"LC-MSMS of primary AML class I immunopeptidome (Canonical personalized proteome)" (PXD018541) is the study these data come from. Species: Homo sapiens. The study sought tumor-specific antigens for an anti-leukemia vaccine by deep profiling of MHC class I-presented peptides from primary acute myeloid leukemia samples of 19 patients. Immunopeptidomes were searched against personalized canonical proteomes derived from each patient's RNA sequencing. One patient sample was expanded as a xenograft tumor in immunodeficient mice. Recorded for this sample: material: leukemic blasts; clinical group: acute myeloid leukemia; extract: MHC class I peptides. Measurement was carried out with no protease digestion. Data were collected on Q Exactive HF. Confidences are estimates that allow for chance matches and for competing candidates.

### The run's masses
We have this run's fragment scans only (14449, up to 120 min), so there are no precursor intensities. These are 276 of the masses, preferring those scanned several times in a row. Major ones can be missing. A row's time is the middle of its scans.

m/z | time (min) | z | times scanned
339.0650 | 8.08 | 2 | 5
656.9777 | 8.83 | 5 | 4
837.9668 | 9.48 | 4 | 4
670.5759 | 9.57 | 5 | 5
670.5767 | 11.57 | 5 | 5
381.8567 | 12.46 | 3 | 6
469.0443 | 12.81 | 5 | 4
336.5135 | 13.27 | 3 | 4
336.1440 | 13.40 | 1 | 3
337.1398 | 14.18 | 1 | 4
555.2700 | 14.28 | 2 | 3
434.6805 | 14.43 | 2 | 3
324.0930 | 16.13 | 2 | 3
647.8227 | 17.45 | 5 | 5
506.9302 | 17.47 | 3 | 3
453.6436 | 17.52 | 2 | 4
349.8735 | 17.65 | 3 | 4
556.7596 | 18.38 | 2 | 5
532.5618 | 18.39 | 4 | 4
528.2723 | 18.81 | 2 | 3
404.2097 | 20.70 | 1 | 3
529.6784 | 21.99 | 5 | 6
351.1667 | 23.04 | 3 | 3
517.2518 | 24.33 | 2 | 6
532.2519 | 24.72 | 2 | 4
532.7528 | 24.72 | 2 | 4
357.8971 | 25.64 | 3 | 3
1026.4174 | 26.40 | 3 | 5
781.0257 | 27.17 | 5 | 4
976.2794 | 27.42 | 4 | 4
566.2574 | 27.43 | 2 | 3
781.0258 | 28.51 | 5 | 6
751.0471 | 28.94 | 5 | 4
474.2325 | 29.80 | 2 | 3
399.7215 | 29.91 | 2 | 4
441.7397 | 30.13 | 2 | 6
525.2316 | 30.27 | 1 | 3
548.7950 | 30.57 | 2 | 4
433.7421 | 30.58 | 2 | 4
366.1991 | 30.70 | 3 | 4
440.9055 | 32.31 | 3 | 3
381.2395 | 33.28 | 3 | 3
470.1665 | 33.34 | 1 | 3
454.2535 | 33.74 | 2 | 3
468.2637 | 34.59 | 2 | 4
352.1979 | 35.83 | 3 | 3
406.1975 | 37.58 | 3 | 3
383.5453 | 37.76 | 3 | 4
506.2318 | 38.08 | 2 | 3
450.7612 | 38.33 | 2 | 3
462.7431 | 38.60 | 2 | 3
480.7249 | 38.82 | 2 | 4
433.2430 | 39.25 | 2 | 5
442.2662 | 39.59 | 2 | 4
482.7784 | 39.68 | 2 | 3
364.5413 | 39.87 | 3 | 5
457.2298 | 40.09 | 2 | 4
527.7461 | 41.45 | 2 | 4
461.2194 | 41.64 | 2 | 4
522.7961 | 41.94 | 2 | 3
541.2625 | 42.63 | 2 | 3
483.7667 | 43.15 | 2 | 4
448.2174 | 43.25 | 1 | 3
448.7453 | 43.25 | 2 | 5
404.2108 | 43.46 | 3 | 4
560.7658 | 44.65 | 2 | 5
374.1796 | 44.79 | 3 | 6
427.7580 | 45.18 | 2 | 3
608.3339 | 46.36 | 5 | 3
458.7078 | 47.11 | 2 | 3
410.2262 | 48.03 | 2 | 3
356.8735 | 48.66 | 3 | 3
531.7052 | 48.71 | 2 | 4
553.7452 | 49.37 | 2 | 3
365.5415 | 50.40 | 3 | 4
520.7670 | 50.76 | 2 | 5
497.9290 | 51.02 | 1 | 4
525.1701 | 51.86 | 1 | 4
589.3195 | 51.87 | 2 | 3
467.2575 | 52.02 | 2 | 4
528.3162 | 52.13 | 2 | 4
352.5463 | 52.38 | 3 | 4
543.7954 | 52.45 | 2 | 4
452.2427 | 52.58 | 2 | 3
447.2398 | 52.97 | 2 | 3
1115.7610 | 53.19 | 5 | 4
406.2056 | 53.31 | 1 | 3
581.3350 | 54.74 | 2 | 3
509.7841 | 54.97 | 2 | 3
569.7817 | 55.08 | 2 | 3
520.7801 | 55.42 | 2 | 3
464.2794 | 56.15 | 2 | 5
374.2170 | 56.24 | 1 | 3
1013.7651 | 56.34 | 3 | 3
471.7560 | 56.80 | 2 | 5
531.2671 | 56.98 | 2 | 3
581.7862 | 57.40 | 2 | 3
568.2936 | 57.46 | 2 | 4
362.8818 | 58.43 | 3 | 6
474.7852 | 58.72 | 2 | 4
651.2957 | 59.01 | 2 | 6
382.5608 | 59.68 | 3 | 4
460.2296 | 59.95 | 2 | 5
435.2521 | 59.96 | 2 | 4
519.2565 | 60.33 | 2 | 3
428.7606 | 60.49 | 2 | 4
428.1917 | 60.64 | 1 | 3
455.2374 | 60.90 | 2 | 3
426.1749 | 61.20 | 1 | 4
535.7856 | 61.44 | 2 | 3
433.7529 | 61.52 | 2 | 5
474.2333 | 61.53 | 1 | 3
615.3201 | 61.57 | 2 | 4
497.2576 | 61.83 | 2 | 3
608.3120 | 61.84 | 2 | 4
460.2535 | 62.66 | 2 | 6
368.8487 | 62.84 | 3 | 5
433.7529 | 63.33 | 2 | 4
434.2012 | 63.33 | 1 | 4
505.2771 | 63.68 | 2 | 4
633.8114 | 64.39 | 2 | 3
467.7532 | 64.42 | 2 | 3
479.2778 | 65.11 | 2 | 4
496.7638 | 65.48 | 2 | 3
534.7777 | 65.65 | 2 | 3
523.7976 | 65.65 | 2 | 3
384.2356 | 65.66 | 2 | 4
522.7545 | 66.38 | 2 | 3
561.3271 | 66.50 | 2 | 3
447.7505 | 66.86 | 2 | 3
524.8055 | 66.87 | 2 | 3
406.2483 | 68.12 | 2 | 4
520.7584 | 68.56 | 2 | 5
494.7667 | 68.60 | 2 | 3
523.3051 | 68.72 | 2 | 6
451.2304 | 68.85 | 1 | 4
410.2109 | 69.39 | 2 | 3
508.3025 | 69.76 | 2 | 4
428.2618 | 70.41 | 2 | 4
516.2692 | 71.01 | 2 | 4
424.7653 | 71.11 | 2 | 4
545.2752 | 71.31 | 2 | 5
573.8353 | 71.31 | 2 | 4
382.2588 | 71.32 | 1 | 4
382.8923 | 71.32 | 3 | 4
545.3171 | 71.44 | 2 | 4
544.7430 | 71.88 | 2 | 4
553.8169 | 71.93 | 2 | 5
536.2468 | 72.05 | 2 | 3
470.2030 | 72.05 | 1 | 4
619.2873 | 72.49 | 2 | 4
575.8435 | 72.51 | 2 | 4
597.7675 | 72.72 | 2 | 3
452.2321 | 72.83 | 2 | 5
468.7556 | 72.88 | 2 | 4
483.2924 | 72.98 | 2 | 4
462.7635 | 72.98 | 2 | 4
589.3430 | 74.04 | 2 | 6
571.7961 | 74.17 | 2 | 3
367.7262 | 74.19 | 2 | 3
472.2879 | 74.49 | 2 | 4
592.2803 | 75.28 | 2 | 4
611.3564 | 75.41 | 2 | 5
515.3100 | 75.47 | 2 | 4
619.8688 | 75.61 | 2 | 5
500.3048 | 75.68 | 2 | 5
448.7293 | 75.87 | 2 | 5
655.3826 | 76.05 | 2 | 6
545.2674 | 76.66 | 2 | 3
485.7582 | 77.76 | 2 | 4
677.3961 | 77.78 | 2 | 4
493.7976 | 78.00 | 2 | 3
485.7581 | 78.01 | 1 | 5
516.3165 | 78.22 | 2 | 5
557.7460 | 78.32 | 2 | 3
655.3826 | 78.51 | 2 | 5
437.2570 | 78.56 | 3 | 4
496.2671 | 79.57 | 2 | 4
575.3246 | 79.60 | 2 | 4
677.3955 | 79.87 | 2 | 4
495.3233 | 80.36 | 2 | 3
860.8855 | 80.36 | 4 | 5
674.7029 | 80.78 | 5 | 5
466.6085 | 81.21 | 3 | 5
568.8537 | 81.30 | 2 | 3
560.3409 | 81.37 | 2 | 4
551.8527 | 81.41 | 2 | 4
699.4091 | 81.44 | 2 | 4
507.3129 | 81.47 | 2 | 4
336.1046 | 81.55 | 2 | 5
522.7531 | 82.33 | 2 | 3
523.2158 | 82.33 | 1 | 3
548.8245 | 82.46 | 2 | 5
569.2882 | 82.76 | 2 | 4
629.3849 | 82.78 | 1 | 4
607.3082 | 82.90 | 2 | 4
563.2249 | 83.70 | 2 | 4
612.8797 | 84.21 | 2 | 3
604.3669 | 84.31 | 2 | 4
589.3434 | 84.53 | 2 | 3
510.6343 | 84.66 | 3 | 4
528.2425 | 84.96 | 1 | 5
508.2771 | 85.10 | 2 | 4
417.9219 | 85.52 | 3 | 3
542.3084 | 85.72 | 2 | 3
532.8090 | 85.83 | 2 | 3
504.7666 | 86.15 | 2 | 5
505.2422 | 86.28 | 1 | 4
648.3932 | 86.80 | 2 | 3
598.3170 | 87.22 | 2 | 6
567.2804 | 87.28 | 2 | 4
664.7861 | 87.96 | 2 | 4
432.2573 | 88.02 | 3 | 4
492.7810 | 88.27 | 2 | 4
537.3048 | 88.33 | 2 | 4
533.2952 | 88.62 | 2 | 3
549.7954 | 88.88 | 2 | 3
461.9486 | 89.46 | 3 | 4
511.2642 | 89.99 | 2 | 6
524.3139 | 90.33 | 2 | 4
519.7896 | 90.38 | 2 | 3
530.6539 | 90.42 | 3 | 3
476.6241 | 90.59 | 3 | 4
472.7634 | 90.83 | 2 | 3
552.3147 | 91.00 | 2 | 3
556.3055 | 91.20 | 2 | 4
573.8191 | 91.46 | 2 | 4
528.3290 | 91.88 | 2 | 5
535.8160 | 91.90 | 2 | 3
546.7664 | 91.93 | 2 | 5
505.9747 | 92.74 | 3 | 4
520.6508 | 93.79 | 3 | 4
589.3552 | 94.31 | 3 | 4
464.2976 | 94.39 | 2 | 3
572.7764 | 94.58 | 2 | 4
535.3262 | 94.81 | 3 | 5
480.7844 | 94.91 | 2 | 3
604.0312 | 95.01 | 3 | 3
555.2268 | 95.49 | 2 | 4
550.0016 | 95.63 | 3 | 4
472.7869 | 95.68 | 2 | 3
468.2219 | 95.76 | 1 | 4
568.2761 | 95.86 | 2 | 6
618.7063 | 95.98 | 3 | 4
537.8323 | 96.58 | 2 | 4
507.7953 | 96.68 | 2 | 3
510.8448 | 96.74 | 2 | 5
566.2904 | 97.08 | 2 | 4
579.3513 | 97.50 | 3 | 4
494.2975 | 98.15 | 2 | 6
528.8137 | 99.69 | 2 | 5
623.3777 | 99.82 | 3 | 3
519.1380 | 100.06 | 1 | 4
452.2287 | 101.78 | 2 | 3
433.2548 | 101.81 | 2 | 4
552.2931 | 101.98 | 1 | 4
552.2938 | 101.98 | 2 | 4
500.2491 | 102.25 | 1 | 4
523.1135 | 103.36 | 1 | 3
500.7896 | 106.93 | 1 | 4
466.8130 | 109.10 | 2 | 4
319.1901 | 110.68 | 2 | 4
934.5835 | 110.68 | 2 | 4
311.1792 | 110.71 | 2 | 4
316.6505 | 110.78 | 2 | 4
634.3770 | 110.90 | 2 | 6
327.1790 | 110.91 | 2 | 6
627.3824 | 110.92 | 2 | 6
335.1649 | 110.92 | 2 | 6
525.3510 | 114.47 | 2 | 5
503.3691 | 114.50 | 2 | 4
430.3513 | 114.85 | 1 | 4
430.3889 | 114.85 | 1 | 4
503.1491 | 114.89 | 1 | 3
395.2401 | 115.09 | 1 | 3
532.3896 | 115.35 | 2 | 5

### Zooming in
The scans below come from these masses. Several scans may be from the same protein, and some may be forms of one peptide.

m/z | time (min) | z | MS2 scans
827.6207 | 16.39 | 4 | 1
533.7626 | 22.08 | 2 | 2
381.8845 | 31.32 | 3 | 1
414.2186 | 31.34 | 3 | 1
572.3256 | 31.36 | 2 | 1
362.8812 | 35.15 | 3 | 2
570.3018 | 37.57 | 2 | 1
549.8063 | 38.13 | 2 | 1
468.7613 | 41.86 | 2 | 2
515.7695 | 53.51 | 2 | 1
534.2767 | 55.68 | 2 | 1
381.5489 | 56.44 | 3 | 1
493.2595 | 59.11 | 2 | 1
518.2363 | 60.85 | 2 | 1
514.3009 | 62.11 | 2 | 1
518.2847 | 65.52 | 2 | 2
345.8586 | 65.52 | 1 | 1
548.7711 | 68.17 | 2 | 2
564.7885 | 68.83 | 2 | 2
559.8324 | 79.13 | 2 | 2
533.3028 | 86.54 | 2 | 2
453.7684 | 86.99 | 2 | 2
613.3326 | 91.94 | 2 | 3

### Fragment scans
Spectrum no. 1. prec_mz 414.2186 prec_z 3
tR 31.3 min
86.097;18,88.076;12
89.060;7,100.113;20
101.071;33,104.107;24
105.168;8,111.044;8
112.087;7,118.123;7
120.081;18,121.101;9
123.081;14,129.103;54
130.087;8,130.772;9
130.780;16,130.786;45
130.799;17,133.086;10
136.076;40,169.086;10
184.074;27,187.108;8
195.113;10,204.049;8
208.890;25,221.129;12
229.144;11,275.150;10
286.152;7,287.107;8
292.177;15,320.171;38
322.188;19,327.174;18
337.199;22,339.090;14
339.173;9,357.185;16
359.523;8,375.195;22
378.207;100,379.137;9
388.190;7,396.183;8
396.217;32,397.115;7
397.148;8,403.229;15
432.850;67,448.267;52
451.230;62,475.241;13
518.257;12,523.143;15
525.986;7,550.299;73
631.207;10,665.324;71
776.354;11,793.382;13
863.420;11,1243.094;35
Candidate sequences:
1) RYKQDVERF (confidence 0.99)
From: Structural maintenance of chromosomes protein 5 (SMC5, Q8IY18)
Matched peaks: [(101.071, "imm(Q)"), (112.087, "imm(R-NH3)"), (120.081, "imm(F)"), (136.076, "imm(Y)"), (292.177, "a2"), (320.171, "b2"), (322.188, "y2"), (388.190, "y6-H2O^2"), (448.267, "b3"), (451.230, "y3"), (550.299, "y4"), (665.324, "y5"), (776.354, "y6-NH3"), (793.382, "y6")]

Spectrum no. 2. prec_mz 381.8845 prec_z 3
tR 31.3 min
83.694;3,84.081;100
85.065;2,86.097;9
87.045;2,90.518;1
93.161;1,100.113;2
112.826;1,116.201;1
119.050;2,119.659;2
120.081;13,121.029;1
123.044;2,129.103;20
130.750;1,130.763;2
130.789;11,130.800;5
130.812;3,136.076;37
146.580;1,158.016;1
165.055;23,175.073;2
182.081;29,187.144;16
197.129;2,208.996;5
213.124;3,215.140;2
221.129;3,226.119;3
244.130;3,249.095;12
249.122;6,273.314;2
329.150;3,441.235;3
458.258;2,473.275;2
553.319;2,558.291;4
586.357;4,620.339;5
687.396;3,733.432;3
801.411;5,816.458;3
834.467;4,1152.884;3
Candidate sequences:
1) KTIDKKTFY (confidence 0.99)
From: Transcription initiation factor TFIID subunit 7 (TAF7, Q15545)
Matched peaks: [(84.081, "imm(K-NH3)"), (86.097, "imm(L/I)"), (120.081, "imm(F)"), (136.076, "imm(Y)"), (182.081, "y1"), (213.124, "b2-NH3"), (329.150, "y2"), (441.235, "b4-NH3"), (458.258, "b4"), (473.275, "b8-NH3^2"), (558.291, "y4"), (586.357, "b5"), (801.411, "y6")]

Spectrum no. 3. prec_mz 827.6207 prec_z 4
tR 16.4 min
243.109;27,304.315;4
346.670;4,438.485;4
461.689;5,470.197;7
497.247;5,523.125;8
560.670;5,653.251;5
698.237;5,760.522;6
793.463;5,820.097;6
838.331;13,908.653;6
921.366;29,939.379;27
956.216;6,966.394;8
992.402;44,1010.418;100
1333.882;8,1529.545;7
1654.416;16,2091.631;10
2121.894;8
Candidate sequences: no confident match

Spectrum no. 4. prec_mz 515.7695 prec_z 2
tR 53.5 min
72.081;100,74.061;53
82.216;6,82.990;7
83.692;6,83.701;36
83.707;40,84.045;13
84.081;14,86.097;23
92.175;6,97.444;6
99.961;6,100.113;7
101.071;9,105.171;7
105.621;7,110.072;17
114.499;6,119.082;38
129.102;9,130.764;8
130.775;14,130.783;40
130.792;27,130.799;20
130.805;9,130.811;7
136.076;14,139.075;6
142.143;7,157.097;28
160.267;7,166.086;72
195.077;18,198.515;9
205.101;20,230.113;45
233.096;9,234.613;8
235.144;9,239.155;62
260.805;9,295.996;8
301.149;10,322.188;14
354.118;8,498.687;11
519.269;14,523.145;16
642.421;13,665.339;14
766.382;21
Candidate sequences:
1) TQAIHNTVF (confidence 0.95)
From: Syndetin (VPS50, Q96JG6)
Matched peaks: [(72.081, "imm(V)"), (74.061, "a1"), (84.045, "imm(Q-NH3)"), (86.097, "imm(L/I)"), (101.071, "imm(Q)"), (110.072, "imm(H)"), (166.086, "y1"), (230.113, "b2"), (301.149, "b3"), (322.188, "internal AIH"), (665.339, "b6"), (766.382, "b7")]

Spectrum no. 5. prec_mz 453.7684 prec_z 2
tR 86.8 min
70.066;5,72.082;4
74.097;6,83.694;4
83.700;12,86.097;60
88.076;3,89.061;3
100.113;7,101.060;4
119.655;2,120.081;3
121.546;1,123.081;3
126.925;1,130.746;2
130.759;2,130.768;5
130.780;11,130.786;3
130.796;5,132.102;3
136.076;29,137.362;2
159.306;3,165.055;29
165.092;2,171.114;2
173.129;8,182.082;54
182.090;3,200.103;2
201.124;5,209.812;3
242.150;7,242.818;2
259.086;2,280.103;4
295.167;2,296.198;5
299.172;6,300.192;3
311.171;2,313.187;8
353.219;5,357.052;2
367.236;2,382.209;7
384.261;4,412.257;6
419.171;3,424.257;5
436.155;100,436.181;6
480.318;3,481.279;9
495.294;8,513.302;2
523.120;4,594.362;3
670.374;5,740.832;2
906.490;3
Candidate sequences:
1) IQAVLSLY (confidence 0.70)
From: Actin, cytoplasmic 2 (ACTG1, P63261) (or a close relative), if the peptide is right
Matched peaks: [(72.082, "imm(V)"), (86.097, "imm(L/I)"), (136.076, "imm(Y)"), (182.082, "y1"), (242.150, "b2"), (295.167, "y2"), (299.172, "internal QAV"), (300.192, "internal VLS"), (313.187, "b3"), (384.261, "a4"), (412.257, "b4")]

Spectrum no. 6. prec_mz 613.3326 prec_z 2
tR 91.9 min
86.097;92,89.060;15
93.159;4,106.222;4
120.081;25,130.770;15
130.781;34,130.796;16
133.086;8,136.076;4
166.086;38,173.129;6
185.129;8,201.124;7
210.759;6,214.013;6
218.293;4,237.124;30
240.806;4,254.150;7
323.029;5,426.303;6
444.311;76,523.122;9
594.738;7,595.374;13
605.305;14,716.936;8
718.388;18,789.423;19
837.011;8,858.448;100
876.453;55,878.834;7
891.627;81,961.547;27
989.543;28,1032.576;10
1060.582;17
Candidate sequences:
1) RYPTSIASLAF (confidence 0.99)
From: Mitotic checkpoint protein BUB3 (BUB3, O43684)
Matched peaks: [(86.097, "imm(L/I)"), (120.081, "imm(F)"), (136.076, "imm(Y)"), (166.086, "y1"), (173.129, "internal SI-CO"), (185.129, "internal IA"), (201.124, "internal SI"), (237.124, "y2"), (605.305, "b5"), (718.388, "b6"), (789.423, "b7"), (858.448, "b8-H2O"), (876.453, "b8"), (961.547, "a9"), (989.543, "b9"), (1060.582, "b10")]

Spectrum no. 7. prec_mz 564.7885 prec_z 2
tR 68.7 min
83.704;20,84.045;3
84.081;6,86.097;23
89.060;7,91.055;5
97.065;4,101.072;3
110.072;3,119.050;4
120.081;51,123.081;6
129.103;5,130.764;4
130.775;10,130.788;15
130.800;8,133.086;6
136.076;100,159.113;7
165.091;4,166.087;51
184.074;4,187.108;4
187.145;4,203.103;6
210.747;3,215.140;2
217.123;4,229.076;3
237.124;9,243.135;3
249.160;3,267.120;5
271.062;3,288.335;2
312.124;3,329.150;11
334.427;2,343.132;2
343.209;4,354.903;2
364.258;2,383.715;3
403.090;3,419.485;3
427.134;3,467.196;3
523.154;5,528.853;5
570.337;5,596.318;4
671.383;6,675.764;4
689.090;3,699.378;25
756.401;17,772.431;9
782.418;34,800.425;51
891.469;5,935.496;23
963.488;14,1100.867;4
Candidate sequences:
1) SVRINETYF (confidence 0.99)
From: Transcobalamin-1 (TCN1, P20061)
Matched peaks: [(84.045, "imm(E-H2O)"), (86.097, "imm(L/I)"), (120.081, "imm(F)"), (136.076, "imm(Y)"), (159.113, "a2"), (166.087, "y1"), (187.108, "b2"), (329.150, "y2"), (343.209, "b3"), (570.337, "b5"), (671.383, "a6"), (699.378, "b6"), (772.431, "a7"), (782.418, "b7-H2O"), (800.425, "b7"), (935.496, "a8"), (963.488, "b8")]

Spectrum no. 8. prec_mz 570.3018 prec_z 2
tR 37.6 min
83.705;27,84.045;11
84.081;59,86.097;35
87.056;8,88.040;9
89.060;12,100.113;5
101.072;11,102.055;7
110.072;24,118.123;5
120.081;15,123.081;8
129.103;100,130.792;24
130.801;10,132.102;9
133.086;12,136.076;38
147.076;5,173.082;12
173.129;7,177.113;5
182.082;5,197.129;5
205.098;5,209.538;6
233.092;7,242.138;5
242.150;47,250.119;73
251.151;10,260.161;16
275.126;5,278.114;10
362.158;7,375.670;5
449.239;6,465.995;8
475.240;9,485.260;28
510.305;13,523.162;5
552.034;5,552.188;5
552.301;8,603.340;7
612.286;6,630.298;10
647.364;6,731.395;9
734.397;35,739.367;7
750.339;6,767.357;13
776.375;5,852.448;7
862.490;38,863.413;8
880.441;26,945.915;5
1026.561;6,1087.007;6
Candidate sequences:
1) NYKSHHLQL (confidence 0.99)
From: CWF19-like protein 1 (CWF19L1, Q69YN2)
Matched peaks: [(84.045, "imm(Q-NH3)"), (84.081, "imm(K-NH3)"), (86.097, "imm(L/I)"), (87.056, "a1"), (101.072, "imm(Q)"), (110.072, "imm(H)"), (132.102, "y1"), (136.076, "imm(Y)"), (242.150, "y2-H2O"), (250.119, "a2"), (260.161, "y2"), (278.114, "b2"), (362.158, "internal SHH"), (375.670, "b6-NH3^2"), (475.240, "internal SHHL"), (510.305, "y4"), (612.286, "b5-H2O"), (630.298, "b5"), (647.364, "y5"), (734.397, "y6"), (739.367, "a6"), (750.339, "b6-NH3"), (767.357, "b6"), (852.448, "a7"), (862.490, "y7"), (863.413, "b7-NH3"), (880.441, "b7")]

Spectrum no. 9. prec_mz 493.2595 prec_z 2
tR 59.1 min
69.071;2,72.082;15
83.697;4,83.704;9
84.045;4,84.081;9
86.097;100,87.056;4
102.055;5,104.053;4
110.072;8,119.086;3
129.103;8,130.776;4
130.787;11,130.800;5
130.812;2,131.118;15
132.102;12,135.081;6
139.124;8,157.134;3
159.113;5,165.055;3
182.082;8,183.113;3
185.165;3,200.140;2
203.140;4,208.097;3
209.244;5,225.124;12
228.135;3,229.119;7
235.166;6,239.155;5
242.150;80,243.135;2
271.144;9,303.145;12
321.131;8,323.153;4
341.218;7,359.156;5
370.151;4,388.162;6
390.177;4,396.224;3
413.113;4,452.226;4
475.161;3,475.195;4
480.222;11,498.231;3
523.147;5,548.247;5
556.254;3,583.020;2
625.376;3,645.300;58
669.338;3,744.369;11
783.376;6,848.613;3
Candidate sequences:
1) IQVPGTSHF (confidence 0.99)
From: E3 ubiquitin-protein ligase UBR2 (UBR2, Q8IWV8)
Matched peaks: [(72.082, "imm(V)"), (84.045, "imm(Q-NH3)"), (86.097, "imm(L/I)"), (110.072, "imm(H)"), (200.140, "internal QV-CO"), (225.124, "b2-NH3"), (228.135, "internal QV"), (242.150, "b2"), (303.145, "y2"), (323.153, "y6^2"), (341.218, "b3"), (390.177, "y3"), (480.222, "internal PGTSH"), (548.247, "y5"), (645.300, "y6"), (744.369, "y7")]

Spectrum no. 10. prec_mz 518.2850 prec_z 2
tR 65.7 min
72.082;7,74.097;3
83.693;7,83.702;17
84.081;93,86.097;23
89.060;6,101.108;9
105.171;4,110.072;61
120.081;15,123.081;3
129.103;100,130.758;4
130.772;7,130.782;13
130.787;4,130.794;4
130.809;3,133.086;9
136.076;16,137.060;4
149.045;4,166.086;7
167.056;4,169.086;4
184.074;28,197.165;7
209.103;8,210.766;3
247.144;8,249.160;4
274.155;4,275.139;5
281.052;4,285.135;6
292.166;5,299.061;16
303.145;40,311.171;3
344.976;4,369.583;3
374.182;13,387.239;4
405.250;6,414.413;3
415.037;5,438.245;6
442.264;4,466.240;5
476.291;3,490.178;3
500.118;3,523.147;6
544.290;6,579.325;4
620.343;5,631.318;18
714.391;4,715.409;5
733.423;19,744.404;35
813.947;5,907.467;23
Candidate sequences:
1) KYLSGIAHF (confidence 0.99)
From: Mitochondrial-processing peptidase subunit alpha (PMPCA, Q10713)
Matched peaks: [(84.081, "imm(K-NH3)"), (86.097, "imm(L/I)"), (101.108, "a1"), (110.072, "imm(H)"), (120.081, "imm(F)"), (136.076, "imm(Y)"), (166.086, "y1"), (209.103, "internal AH"), (274.155, "b2-H2O"), (275.139, "b2-NH3"), (285.135, "y2-H2O"), (292.166, "b2"), (303.145, "y2"), (374.182, "y3"), (387.239, "b3-H2O"), (405.250, "b3"), (544.290, "y5"), (631.318, "y6"), (715.409, "b7-H2O"), (733.423, "b7"), (744.404, "y7"), (907.467, "y8")]

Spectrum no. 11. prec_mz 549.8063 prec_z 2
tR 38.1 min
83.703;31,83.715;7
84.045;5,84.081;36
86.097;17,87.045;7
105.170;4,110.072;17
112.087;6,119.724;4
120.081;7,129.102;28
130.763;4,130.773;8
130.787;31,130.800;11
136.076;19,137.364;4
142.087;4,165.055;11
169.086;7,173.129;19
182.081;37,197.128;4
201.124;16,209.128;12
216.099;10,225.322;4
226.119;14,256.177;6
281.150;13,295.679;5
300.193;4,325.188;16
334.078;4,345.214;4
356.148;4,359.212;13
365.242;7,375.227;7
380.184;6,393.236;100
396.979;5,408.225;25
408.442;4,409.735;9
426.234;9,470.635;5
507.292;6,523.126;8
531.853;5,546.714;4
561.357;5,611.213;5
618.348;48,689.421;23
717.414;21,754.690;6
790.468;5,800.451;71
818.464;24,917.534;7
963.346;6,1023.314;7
Candidate sequences:
1) RVHPQVTVY (confidence 0.99)
From: HLA class II histocompatibility antigen, DR beta 3 chain (HLA-DRB3, P79483)
Matched peaks: [(84.045, "imm(Q-NH3)"), (110.072, "imm(H)"), (112.087, "imm(R-NH3)"), (136.076, "imm(Y)"), (173.129, "internal VT-CO"), (182.081, "y1"), (201.124, "internal VT"), (226.119, "internal PQ"), (256.177, "b2"), (281.150, "y2"), (300.193, "internal VTV"), (325.188, "internal PQV"), (359.212, "b6^2"), (365.242, "a3"), (375.227, "b3-H2O"), (393.236, "b3"), (409.735, "b7^2"), (426.234, "internal PQVT"), (618.348, "b5"), (689.421, "a6"), (717.414, "b6"), (790.468, "a7"), (800.451, "b7-H2O"), (818.464, "b7"), (917.534, "b8")]

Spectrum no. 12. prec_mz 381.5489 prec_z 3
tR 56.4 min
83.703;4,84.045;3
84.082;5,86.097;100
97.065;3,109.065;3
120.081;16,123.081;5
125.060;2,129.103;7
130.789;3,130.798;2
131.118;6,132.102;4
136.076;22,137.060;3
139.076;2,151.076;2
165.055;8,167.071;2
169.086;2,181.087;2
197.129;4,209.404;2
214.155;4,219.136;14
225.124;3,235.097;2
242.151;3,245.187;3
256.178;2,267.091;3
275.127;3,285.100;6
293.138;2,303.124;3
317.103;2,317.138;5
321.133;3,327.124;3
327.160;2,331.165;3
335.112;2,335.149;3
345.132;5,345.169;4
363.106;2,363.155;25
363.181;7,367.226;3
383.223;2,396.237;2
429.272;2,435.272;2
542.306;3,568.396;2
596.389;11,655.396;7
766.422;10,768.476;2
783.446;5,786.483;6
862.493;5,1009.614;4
Candidate sequences:
1) RVINLHEVY (confidence 0.95)
From: Serine/threonine-protein kinase 17B (STK17B, O94768)
Matched peaks: [(84.045, "imm(E-H2O)"), (86.097, "imm(L/I)"), (136.076, "imm(Y)"), (242.151, "b4^2"), (256.178, "b2"), (367.226, "b6^2"), (568.396, "a5"), (596.389, "b5"), (862.493, "b7")]

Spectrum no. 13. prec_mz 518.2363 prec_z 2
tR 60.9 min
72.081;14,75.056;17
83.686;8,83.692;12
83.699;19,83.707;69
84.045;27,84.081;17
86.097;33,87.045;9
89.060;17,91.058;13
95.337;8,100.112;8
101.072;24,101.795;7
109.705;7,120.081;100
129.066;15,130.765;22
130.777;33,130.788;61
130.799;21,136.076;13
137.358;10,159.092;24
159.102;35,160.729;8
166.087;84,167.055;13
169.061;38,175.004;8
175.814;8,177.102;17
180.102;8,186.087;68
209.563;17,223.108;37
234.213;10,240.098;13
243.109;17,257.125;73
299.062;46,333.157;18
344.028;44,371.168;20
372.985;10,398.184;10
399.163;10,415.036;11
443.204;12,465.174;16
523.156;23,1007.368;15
Candidate sequences:
1) GQAWNQQGF (confidence 0.99)
From: Cytotoxic granule associated RNA binding protein TIA1 (TIA1, P31483)
Matched peaks: [(84.045, "imm(Q-NH3)"), (101.072, "imm(Q)"), (120.081, "imm(F)"), (159.092, "imm(W)"), (166.087, "y1"), (169.061, "b2-NH3"), (186.087, "b2"), (223.108, "y2"), (240.098, "b3-NH3"), (257.125, "b3"), (333.157, "y3-H2O"), (371.168, "internal NQQ"), (443.204, "b4")]

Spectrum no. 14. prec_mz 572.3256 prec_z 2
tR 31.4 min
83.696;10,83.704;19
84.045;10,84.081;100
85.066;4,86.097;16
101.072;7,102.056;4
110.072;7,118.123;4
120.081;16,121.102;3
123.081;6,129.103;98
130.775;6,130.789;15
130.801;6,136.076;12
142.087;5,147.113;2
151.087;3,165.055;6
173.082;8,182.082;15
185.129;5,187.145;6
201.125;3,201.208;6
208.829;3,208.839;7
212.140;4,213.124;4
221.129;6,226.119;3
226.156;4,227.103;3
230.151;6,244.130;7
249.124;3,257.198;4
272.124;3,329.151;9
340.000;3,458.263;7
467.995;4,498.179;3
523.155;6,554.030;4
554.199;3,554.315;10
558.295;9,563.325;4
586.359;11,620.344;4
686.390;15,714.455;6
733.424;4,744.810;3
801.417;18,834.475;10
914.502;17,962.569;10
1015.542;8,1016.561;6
The same neutral mass as scan 2, in a different charge state and at about the same time. Recurring here: scan 2's b4, b5, y1, y2, y4 and y6.
Candidate sequences:
1) KTIDKKTFY (confidence 0.99)
From: Transcription initiation factor TFIID subunit 7 (TAF7, Q15545)
Matched peaks: [(84.081, "imm(K-NH3)"), (86.097, "imm(L/I)"), (120.081, "imm(F)"), (136.076, "imm(Y)"), (182.082, "y1"), (212.140, "b2-H2O"), (213.124, "b2-NH3"), (230.151, "b2"), (329.151, "y2"), (458.263, "b4"), (558.295, "y4"), (563.325, "prec-H2O^2"), (586.359, "b5"), (686.390, "y5"), (714.455, "b6"), (801.417, "y6"), (914.502, "y7"), (962.569, "b8"), (1015.542, "y8")]

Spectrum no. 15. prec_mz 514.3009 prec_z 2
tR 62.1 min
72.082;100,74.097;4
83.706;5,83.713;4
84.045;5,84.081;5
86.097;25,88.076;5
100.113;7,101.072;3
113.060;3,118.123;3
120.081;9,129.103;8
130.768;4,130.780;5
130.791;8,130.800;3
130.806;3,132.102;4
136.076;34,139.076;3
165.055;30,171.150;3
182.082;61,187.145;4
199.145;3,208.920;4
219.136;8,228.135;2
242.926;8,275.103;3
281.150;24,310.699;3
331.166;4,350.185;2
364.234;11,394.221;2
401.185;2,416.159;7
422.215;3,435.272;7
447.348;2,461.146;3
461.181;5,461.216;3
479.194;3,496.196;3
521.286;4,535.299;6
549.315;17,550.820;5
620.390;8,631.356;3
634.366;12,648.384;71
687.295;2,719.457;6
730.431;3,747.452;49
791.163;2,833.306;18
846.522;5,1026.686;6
Candidate sequences:
1) ILHANVVVY (confidence 0.99)
From: General transcription and DNA repair factor IIH helicase subunit XPD (ERCC2, P18074)
Matched peaks: [(72.082, "imm(V)"), (86.097, "imm(L/I)"), (136.076, "imm(Y)"), (171.150, "internal VV-CO"), (182.082, "y1"), (199.145, "internal VV"), (281.150, "y2"), (364.234, "b3"), (422.215, "internal HANV"), (435.272, "b4"), (549.315, "b5"), (620.390, "a6"), (631.356, "b6-NH3"), (648.384, "b6"), (719.457, "a7"), (730.431, "b7-NH3"), (747.452, "b7"), (846.522, "b8")]

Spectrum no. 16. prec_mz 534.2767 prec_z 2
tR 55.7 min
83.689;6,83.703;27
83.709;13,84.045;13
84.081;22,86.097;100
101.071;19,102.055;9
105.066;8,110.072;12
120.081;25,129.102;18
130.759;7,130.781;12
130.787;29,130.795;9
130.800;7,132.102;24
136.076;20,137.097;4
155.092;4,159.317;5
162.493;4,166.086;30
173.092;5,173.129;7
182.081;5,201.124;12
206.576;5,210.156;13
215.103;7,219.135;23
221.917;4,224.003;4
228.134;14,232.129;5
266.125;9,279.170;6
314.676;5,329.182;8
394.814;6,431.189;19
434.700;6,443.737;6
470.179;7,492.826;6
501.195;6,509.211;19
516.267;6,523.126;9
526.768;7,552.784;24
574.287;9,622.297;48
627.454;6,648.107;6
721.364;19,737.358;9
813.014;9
Candidate sequences:
1) HQNEIVQSL (confidence 0.99)
From: Small subunit processome component 20 homolog (UTP20, O75691)
Matched peaks: [(84.045, "imm(E-H2O)"), (86.097, "imm(L/I)"), (101.071, "imm(Q)"), (102.055, "imm(E)"), (110.072, "imm(H)"), (132.102, "y1"), (201.124, "y2-H2O"), (219.135, "y2"), (266.125, "b2"), (329.182, "y3-H2O"), (509.211, "b4"), (622.297, "b5"), (721.364, "b6")]

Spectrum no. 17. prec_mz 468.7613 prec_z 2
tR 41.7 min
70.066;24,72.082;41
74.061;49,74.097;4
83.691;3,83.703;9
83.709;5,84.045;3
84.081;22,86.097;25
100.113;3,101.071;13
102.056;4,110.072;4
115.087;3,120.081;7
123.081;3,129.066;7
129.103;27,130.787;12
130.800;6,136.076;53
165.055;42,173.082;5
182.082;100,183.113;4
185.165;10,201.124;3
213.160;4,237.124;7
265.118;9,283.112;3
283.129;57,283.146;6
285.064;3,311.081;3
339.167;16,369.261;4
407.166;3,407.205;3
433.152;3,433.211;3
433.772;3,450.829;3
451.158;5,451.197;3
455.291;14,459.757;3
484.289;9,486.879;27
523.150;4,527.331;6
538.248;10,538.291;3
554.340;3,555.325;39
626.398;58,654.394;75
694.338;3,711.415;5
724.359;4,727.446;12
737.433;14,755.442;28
Candidate sequences:
1) VIRDAVTY (confidence 0.99)
From: Histone H4 (H4C1, P62805)
Matched peaks: [(72.082, "imm(V)"), (74.061, "imm(T)"), (86.097, "imm(L/I)"), (136.076, "imm(Y)"), (182.082, "y1"), (183.113, "internal VT-H2O"), (185.165, "a2"), (201.124, "internal VT"), (213.160, "b2"), (265.118, "y2-H2O"), (283.129, "y2"), (369.261, "b3"), (459.757, "prec-H2O^2"), (484.289, "b4"), (527.331, "a5"), (555.325, "b5"), (626.398, "a6"), (654.394, "b6"), (724.359, "y6"), (727.446, "a7"), (737.433, "b7-H2O"), (755.442, "b7")]

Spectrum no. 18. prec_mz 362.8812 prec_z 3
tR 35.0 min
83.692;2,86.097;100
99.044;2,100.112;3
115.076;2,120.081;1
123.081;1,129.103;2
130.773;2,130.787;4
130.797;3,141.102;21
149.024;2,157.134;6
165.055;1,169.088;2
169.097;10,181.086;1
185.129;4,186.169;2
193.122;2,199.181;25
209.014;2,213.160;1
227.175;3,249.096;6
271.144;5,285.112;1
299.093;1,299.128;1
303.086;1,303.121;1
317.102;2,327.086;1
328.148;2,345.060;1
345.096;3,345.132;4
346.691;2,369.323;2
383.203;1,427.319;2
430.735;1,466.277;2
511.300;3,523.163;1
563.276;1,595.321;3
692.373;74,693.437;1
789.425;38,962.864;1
Candidate sequences:
1) IIAPPERKY (confidence 0.99)
From: Actin, cytoplasmic 2 (ACTG1, P63261) (or a close relative)
Matched peaks: [(86.097, "imm(L/I)"), (141.102, "internal AP-CO"), (157.134, "internal IA-CO"), (169.097, "internal AP"), (185.129, "internal IA"), (199.181, "a2"), (227.175, "b2"), (346.691, "y5^2"), (383.203, "internal PER"), (430.735, "y7^2"), (466.277, "y3"), (511.300, "internal PERK"), (595.321, "y4"), (692.373, "y5"), (789.425, "y6")]

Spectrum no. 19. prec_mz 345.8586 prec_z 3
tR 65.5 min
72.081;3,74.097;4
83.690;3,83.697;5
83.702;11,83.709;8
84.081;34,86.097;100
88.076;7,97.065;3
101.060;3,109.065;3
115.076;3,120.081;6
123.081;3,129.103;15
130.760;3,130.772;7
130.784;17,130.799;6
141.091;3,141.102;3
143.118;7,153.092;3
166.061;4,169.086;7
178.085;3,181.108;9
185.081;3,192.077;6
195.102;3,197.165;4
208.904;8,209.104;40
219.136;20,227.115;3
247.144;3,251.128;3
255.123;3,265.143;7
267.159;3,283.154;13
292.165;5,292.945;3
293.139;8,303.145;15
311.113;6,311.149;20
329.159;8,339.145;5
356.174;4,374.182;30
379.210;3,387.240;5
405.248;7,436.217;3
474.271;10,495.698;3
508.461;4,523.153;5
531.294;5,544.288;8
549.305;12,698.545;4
Same neutral mass as scan 10, at another charge and at about the same time. The peaks in common include scan 10's b2, b3, y2, y3 and y5.
Candidate sequences:
1) KYLSGIAHF (confidence 0.99)
From: Mitochondrial-processing peptidase subunit alpha (PMPCA, Q10713)
Matched peaks: [(84.081, "imm(K-NH3)"), (86.097, "imm(L/I)"), (120.081, "imm(F)"), (292.165, "b2"), (303.145, "y2"), (356.174, "y3-H2O"), (374.182, "y3"), (379.210, "internal GIAH"), (387.240, "b3-H2O"), (405.248, "b3"), (474.271, "b4-H2O"), (531.294, "b5-H2O"), (544.288, "y5"), (549.305, "b5")]

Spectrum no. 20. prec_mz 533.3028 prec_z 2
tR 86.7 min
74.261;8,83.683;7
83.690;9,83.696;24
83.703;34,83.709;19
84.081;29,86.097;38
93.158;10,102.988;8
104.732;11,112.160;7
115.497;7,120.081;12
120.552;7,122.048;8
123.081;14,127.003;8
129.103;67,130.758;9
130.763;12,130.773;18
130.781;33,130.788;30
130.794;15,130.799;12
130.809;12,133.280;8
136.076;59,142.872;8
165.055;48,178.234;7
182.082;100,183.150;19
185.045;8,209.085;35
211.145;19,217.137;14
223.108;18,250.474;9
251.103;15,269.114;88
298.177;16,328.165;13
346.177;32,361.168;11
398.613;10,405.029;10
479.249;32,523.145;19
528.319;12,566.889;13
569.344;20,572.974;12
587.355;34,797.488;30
Candidate sequences:
1) KLPFTPLSY (confidence 0.90)
From: Calcium load-activated calcium channel (TMCO1, Q9UM00)
Matched peaks: [(84.081, "imm(K-NH3)"), (86.097, "imm(L/I)"), (120.081, "imm(F)"), (136.076, "imm(Y)"), (182.082, "y1"), (251.103, "y2-H2O"), (269.114, "y2"), (298.177, "internal PLS"), (328.165, "internal PFT-H2O"), (346.177, "internal PFT"), (479.249, "y4"), (569.344, "b5-H2O"), (587.355, "b5"), (797.488, "b7")]

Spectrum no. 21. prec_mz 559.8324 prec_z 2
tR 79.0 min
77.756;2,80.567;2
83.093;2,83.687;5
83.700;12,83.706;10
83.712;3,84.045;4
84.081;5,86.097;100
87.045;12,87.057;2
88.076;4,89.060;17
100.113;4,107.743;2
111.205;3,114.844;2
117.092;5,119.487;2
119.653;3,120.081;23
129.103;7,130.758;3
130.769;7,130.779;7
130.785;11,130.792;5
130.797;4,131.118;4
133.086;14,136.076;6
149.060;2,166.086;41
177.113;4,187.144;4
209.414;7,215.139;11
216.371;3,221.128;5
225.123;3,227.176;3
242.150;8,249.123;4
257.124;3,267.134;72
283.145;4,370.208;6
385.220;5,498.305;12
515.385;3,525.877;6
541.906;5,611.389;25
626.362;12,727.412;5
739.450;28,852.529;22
Candidate sequences:
1) IQKGQALITF (confidence 0.98)
From: N-myc-interactor (NMI, Q13287)
Matched peaks: [(84.045, "imm(Q-NH3)"), (84.081, "imm(K-NH3)"), (86.097, "imm(L/I)"), (120.081, "imm(F)"), (166.086, "y1"), (187.144, "internal IT-CO"), (215.139, "internal IT"), (225.123, "b2-NH3"), (227.176, "internal LI"), (242.150, "b2"), (249.123, "y2-H2O"), (257.124, "internal GQA"), (267.134, "y2"), (370.208, "internal GQAL"), (385.220, "internal KGQA"), (626.362, "b6"), (739.450, "b7"), (852.529, "b8")]

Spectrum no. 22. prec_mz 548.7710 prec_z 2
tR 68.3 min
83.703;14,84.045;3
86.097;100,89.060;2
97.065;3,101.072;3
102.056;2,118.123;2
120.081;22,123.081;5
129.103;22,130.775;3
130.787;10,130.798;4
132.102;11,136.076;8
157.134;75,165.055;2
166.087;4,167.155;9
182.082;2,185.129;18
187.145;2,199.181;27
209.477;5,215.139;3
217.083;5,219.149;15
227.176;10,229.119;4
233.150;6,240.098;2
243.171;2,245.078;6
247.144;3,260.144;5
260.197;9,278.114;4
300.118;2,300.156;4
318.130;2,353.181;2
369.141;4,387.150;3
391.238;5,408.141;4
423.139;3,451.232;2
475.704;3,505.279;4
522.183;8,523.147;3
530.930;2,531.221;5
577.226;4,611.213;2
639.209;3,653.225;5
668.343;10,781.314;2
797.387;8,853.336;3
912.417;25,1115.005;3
Candidate sequences:
1) ALDEYNMKI (confidence 0.99)
From: Probable ATP-dependent RNA helicase DDX60 (DDX60, Q8IY21)
Matched peaks: [(84.045, "imm(E-H2O)"), (86.097, "imm(L/I)"), (102.056, "imm(E)"), (132.102, "y1"), (136.076, "imm(Y)"), (157.134, "a2"), (185.129, "b2"), (217.083, "internal DE-CO"), (229.119, "internal LD"), (243.171, "y2-NH3"), (245.078, "internal DE"), (260.144, "internal MK"), (260.197, "y2"), (278.114, "internal YN"), (300.156, "b3"), (391.238, "y3"), (408.141, "internal DEY"), (505.279, "y4"), (522.183, "internal DEYN"), (668.343, "y5"), (797.387, "y6"), (912.417, "y7")]

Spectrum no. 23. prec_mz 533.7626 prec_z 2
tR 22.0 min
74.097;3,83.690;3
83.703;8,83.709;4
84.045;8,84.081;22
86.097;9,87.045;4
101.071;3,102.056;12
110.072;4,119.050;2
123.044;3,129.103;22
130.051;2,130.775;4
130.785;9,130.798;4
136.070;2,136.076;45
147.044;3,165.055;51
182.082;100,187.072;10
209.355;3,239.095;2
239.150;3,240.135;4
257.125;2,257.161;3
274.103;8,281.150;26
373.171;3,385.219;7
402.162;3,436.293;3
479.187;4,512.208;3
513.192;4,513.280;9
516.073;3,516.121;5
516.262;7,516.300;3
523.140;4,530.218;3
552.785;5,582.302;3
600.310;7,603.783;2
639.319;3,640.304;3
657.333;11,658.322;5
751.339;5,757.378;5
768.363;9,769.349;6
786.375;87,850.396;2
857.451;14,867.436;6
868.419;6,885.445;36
Candidate sequences:
1) KQQGASGEVY (confidence 0.99)
From: Interferon regulatory factor 2-binding protein 2 (IRF2BP2, Q7Z5L9)
Matched peaks: [(84.045, "imm(E-H2O)"), (84.081, "imm(K-NH3)"), (101.071, "imm(Q)"), (102.056, "imm(E)"), (136.076, "imm(Y)"), (182.082, "y1"), (187.072, "internal GE"), (239.150, "b2-H2O"), (240.135, "b2-NH3"), (257.125, "internal QQ"), (257.161, "b2"), (274.103, "internal SGE"), (281.150, "y2"), (373.171, "internal SGEV"), (385.219, "b3"), (513.280, "b5"), (582.302, "b6-H2O"), (600.310, "b6"), (639.319, "b7-H2O"), (640.304, "b7-NH3"), (657.333, "b7"), (768.363, "b8-H2O"), (769.349, "b8-NH3"), (786.375, "b8"), (857.451, "a9"), (867.436, "b9-H2O"), (868.419, "b9-NH3"), (885.445, "b9")]

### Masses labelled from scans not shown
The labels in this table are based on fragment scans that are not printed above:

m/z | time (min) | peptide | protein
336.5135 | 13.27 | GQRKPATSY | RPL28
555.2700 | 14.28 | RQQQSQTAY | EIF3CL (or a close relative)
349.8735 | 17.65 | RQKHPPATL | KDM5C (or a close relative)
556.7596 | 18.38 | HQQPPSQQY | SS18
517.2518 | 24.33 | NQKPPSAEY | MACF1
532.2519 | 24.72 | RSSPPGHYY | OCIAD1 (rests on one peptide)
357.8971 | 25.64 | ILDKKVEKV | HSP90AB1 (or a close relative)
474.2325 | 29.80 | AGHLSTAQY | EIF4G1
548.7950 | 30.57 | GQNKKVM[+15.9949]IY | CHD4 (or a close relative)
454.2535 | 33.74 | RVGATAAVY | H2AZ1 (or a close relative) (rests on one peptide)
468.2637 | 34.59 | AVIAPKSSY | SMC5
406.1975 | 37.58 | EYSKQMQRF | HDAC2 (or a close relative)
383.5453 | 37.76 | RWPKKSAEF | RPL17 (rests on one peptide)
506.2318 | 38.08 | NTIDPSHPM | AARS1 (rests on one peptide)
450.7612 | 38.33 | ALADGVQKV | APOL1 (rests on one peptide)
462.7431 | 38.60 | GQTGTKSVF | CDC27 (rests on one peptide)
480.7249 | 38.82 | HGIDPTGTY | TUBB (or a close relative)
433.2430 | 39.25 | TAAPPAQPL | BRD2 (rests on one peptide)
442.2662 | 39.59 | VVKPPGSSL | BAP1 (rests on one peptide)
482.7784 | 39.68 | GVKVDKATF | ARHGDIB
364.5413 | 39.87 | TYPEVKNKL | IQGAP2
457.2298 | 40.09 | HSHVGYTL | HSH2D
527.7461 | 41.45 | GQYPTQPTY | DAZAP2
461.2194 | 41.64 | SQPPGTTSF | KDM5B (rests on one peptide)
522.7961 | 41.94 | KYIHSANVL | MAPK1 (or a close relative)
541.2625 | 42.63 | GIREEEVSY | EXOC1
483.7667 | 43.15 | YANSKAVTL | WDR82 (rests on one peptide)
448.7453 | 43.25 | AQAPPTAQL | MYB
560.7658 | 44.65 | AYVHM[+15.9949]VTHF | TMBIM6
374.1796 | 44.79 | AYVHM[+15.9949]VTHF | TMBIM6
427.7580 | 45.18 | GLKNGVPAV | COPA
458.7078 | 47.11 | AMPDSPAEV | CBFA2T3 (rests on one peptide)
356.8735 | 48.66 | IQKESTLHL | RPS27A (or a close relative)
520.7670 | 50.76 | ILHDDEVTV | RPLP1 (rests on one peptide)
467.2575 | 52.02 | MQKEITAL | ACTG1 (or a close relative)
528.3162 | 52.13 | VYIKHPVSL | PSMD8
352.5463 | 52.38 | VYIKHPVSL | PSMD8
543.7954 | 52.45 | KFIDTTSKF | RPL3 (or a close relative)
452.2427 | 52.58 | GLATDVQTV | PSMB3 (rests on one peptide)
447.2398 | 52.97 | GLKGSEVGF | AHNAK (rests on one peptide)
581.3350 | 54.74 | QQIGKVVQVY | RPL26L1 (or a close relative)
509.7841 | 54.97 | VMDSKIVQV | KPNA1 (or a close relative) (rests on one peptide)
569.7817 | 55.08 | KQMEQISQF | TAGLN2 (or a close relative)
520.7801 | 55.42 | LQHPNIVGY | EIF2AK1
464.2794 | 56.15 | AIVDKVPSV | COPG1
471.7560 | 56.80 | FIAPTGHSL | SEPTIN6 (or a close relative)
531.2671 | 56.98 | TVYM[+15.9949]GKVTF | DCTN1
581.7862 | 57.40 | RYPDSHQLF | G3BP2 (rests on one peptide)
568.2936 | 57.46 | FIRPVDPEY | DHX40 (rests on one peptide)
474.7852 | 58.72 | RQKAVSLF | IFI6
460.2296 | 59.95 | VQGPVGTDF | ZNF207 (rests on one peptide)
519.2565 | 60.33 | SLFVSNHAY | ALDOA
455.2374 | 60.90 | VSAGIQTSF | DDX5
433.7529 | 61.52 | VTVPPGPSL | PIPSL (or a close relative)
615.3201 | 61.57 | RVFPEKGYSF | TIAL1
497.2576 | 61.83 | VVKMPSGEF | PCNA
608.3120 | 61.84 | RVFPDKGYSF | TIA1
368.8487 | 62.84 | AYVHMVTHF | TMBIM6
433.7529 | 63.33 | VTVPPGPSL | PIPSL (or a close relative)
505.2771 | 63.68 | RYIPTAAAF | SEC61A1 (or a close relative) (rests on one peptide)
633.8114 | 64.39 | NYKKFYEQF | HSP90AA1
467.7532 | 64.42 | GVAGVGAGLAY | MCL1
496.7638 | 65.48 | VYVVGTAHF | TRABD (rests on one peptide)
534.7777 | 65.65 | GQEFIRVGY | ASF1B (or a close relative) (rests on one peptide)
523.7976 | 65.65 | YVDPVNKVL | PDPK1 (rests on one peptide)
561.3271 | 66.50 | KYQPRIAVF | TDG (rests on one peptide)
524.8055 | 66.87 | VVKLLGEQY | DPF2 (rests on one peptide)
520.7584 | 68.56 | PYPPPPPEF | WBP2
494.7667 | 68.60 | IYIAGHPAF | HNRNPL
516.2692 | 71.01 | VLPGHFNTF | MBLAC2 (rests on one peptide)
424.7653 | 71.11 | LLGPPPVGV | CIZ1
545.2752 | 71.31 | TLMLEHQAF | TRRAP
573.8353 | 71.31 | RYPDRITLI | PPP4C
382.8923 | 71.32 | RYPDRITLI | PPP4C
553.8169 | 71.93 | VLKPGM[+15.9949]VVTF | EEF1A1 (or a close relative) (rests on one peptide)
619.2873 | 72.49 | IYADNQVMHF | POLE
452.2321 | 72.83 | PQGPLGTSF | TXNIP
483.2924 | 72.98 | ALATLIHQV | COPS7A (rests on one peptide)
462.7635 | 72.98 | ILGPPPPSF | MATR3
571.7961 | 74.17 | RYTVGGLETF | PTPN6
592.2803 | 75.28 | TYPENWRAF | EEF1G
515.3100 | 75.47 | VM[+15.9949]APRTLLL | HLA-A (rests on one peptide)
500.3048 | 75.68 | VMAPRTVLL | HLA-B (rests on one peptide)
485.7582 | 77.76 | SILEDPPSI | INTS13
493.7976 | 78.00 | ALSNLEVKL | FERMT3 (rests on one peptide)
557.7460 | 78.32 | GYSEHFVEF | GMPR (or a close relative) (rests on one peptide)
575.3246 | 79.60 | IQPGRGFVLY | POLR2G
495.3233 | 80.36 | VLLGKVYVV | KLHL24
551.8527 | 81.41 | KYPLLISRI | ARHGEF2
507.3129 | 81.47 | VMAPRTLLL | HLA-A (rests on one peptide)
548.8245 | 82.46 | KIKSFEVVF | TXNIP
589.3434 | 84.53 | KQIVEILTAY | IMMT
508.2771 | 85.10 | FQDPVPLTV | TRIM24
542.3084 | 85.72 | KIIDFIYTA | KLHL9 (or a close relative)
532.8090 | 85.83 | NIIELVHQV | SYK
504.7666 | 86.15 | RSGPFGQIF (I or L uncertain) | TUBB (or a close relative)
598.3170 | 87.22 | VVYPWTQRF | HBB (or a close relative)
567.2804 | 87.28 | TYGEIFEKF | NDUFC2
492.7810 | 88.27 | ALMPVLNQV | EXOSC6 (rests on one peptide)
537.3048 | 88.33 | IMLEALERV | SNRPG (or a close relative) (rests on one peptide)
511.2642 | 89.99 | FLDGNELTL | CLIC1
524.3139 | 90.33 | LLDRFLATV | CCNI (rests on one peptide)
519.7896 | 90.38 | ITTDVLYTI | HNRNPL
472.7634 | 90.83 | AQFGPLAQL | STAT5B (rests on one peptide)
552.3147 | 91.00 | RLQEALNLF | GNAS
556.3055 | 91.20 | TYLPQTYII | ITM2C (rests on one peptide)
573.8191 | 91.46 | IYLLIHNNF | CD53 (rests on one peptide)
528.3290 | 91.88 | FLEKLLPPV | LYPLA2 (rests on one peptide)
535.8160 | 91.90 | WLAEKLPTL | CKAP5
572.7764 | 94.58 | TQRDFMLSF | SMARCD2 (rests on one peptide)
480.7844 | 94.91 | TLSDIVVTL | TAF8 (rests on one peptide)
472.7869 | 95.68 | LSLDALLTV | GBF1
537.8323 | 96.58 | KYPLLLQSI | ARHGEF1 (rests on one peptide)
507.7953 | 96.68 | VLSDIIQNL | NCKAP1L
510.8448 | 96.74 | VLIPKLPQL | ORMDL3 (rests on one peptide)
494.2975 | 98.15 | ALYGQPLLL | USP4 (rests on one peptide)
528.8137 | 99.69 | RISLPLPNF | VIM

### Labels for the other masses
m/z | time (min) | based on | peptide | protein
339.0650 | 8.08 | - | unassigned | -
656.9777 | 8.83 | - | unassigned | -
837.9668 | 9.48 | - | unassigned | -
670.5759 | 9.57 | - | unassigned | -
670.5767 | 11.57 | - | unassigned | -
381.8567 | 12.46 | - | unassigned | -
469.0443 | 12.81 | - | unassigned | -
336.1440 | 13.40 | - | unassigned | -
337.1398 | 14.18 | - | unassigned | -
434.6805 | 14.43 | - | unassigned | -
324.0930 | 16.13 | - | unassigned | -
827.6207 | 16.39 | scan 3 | unassigned | -
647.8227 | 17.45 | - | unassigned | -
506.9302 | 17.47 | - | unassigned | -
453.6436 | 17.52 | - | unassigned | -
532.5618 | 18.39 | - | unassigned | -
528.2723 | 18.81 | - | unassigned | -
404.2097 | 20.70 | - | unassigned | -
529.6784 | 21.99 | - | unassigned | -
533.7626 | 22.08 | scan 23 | KQQGASGEVY | IRF2BP2
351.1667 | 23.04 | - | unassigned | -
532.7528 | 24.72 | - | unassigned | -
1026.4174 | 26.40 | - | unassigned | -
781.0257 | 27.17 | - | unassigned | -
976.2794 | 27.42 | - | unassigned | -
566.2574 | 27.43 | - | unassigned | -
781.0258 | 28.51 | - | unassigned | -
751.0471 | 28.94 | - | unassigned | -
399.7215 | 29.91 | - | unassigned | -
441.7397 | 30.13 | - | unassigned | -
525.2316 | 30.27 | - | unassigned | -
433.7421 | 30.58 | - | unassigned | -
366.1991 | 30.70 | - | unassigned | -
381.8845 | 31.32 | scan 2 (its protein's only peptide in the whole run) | KTIDKKTFY | TAF7 (rests on one peptide)
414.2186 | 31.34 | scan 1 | RYKQDVERF | SMC5
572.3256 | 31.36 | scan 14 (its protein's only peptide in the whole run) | KTIDKKTFY | TAF7 (rests on one peptide)
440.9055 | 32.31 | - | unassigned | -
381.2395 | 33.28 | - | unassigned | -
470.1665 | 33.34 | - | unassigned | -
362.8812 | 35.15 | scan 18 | IIAPPERKY | ACTG1 (or a close relative)
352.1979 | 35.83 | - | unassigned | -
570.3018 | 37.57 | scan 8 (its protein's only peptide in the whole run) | NYKSHHLQL | CWF19L1 (rests on one peptide)
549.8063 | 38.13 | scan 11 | RVHPQVTVY | HLA-DRB3
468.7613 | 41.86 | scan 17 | VIRDAVTY | H4C1
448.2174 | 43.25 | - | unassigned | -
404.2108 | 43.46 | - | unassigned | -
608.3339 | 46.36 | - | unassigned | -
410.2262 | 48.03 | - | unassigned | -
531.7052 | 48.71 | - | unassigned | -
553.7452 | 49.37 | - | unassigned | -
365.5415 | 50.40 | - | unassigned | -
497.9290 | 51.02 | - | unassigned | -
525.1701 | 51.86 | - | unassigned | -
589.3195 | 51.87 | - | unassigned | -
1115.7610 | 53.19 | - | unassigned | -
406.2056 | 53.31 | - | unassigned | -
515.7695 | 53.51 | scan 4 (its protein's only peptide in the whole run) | TQAIHNTVF | VPS50 (rests on one peptide)
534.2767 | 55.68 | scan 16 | HQNEIVQSL | UTP20
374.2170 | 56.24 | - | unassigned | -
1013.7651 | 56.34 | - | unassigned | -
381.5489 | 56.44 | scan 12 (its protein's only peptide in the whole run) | RVINLHEVY | STK17B (rests on one peptide)
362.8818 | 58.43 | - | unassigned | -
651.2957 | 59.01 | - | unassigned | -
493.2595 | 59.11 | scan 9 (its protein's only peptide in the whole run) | IQVPGTSHF | UBR2 (rests on one peptide)
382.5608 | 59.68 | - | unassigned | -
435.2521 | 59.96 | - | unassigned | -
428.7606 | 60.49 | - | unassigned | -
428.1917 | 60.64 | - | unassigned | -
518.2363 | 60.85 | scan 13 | GQAWNQQGF | TIA1
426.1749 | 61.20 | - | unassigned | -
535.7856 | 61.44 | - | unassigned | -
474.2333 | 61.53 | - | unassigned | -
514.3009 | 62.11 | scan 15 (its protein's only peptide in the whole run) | ILHANVVVY | ERCC2 (rests on one peptide)
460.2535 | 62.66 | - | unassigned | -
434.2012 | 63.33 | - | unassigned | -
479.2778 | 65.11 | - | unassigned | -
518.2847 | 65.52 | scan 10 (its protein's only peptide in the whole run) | KYLSGIAHF | PMPCA (rests on one peptide)
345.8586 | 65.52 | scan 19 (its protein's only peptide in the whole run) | KYLSGIAHF | PMPCA (rests on one peptide)
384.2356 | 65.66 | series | probably a PEG-type polymer or detergent, in a series 44.026 Da apart in neutral mass | -
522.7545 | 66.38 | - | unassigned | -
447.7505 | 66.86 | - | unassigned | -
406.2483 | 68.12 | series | probably a PEG-type polymer or detergent, in a series 44.026 Da apart in neutral mass | -
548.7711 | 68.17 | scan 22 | ALDEYNMKI | DDX60
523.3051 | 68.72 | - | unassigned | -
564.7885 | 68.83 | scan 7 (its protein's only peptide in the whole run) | SVRINETYF | TCN1 (rests on one peptide)
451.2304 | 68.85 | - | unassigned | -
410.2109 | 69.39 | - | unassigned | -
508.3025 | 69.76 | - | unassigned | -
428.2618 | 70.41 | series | probably a PEG-type polymer or detergent, in a series 44.026 Da apart in neutral mass | -
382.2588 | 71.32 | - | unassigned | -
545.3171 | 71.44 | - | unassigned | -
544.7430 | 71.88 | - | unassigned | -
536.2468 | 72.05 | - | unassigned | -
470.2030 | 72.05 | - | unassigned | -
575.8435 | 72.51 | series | probably a PEG-type polymer or detergent, in a series 44.026 Da apart in neutral mass | -
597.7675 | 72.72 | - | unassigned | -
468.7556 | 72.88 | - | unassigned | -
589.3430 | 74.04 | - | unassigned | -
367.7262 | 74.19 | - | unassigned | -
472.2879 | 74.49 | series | probably a PEG-type polymer or detergent, in a series 44.026 Da apart in neutral mass | -
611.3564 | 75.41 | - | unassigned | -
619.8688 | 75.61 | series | probably a PEG-type polymer or detergent, in a series 44.026 Da apart in neutral mass | -
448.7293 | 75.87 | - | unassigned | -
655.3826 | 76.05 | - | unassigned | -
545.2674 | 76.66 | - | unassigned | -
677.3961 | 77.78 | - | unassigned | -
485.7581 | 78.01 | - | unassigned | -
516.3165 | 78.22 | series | probably a PEG-type polymer or detergent, in a series 44.026 Da apart in neutral mass | -
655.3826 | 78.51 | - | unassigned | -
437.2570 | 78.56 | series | probably a PEG-type polymer or detergent, in a series 44.026 Da apart in neutral mass | -
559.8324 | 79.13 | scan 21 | IQKGQALITF | NMI
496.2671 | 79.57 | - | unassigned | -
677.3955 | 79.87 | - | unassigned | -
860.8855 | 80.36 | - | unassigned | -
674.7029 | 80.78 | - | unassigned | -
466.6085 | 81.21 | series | probably a PEG-type polymer or detergent, in a series 44.026 Da apart in neutral mass | -
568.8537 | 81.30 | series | probably a PEG-type polymer or detergent, in a series 44.026 Da apart in neutral mass | -
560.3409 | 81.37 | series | probably a PEG-type polymer or detergent, in a series 44.026 Da apart in neutral mass | -
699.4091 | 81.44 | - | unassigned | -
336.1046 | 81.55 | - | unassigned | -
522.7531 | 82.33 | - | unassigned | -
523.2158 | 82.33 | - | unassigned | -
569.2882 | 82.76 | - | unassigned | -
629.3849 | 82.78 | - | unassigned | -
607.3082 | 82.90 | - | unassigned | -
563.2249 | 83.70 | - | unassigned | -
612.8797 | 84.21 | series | probably a PEG-type polymer or detergent, in a series 44.026 Da apart in neutral mass | -
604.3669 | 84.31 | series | probably a PEG-type polymer or detergent, in a series 44.026 Da apart in neutral mass | -
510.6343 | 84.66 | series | probably a PEG-type polymer or detergent, in a series 44.026 Da apart in neutral mass | -
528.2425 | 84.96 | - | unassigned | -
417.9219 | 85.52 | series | probably a PEG-type polymer or detergent, in a series 44.026 Da apart in neutral mass | -
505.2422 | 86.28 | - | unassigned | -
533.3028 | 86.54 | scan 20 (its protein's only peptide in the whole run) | KLPFTPLSY | TMCO1 (rests on one peptide)
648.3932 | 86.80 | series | probably a PEG-type polymer or detergent, in a series 44.026 Da apart in neutral mass | -
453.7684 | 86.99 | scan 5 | IQAVLSLY (uncertain) | ACTG1 (or a close relative), if the peptide is right
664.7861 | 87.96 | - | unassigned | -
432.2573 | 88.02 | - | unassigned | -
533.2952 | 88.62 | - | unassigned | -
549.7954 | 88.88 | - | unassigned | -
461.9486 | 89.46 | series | probably a PEG-type polymer or detergent, in a series 44.026 Da apart in neutral mass | -
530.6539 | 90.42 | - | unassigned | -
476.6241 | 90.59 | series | probably a PEG-type polymer or detergent, in a series 44.026 Da apart in neutral mass | -
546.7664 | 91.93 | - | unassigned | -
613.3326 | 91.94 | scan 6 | RYPTSIASLAF | BUB3
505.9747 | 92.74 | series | probably a PEG-type polymer or detergent, in a series 44.026 Da apart in neutral mass | -
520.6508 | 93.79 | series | probably a PEG-type polymer or detergent, in a series 44.026 Da apart in neutral mass | -
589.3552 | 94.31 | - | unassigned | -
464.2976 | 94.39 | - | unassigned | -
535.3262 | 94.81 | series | probably a PEG-type polymer or detergent, in a series 44.026 Da apart in neutral mass | -
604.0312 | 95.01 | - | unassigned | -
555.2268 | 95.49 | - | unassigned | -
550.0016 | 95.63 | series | probably a PEG-type polymer or detergent, in a series 44.026 Da apart in neutral mass | -
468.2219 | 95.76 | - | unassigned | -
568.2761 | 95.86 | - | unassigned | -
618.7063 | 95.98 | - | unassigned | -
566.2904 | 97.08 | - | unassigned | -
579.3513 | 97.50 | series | probably a PEG-type polymer or detergent, in a series 44.026 Da apart in neutral mass | -
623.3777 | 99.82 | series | probably a PEG-type polymer or detergent, in a series 44.026 Da apart in neutral mass | -
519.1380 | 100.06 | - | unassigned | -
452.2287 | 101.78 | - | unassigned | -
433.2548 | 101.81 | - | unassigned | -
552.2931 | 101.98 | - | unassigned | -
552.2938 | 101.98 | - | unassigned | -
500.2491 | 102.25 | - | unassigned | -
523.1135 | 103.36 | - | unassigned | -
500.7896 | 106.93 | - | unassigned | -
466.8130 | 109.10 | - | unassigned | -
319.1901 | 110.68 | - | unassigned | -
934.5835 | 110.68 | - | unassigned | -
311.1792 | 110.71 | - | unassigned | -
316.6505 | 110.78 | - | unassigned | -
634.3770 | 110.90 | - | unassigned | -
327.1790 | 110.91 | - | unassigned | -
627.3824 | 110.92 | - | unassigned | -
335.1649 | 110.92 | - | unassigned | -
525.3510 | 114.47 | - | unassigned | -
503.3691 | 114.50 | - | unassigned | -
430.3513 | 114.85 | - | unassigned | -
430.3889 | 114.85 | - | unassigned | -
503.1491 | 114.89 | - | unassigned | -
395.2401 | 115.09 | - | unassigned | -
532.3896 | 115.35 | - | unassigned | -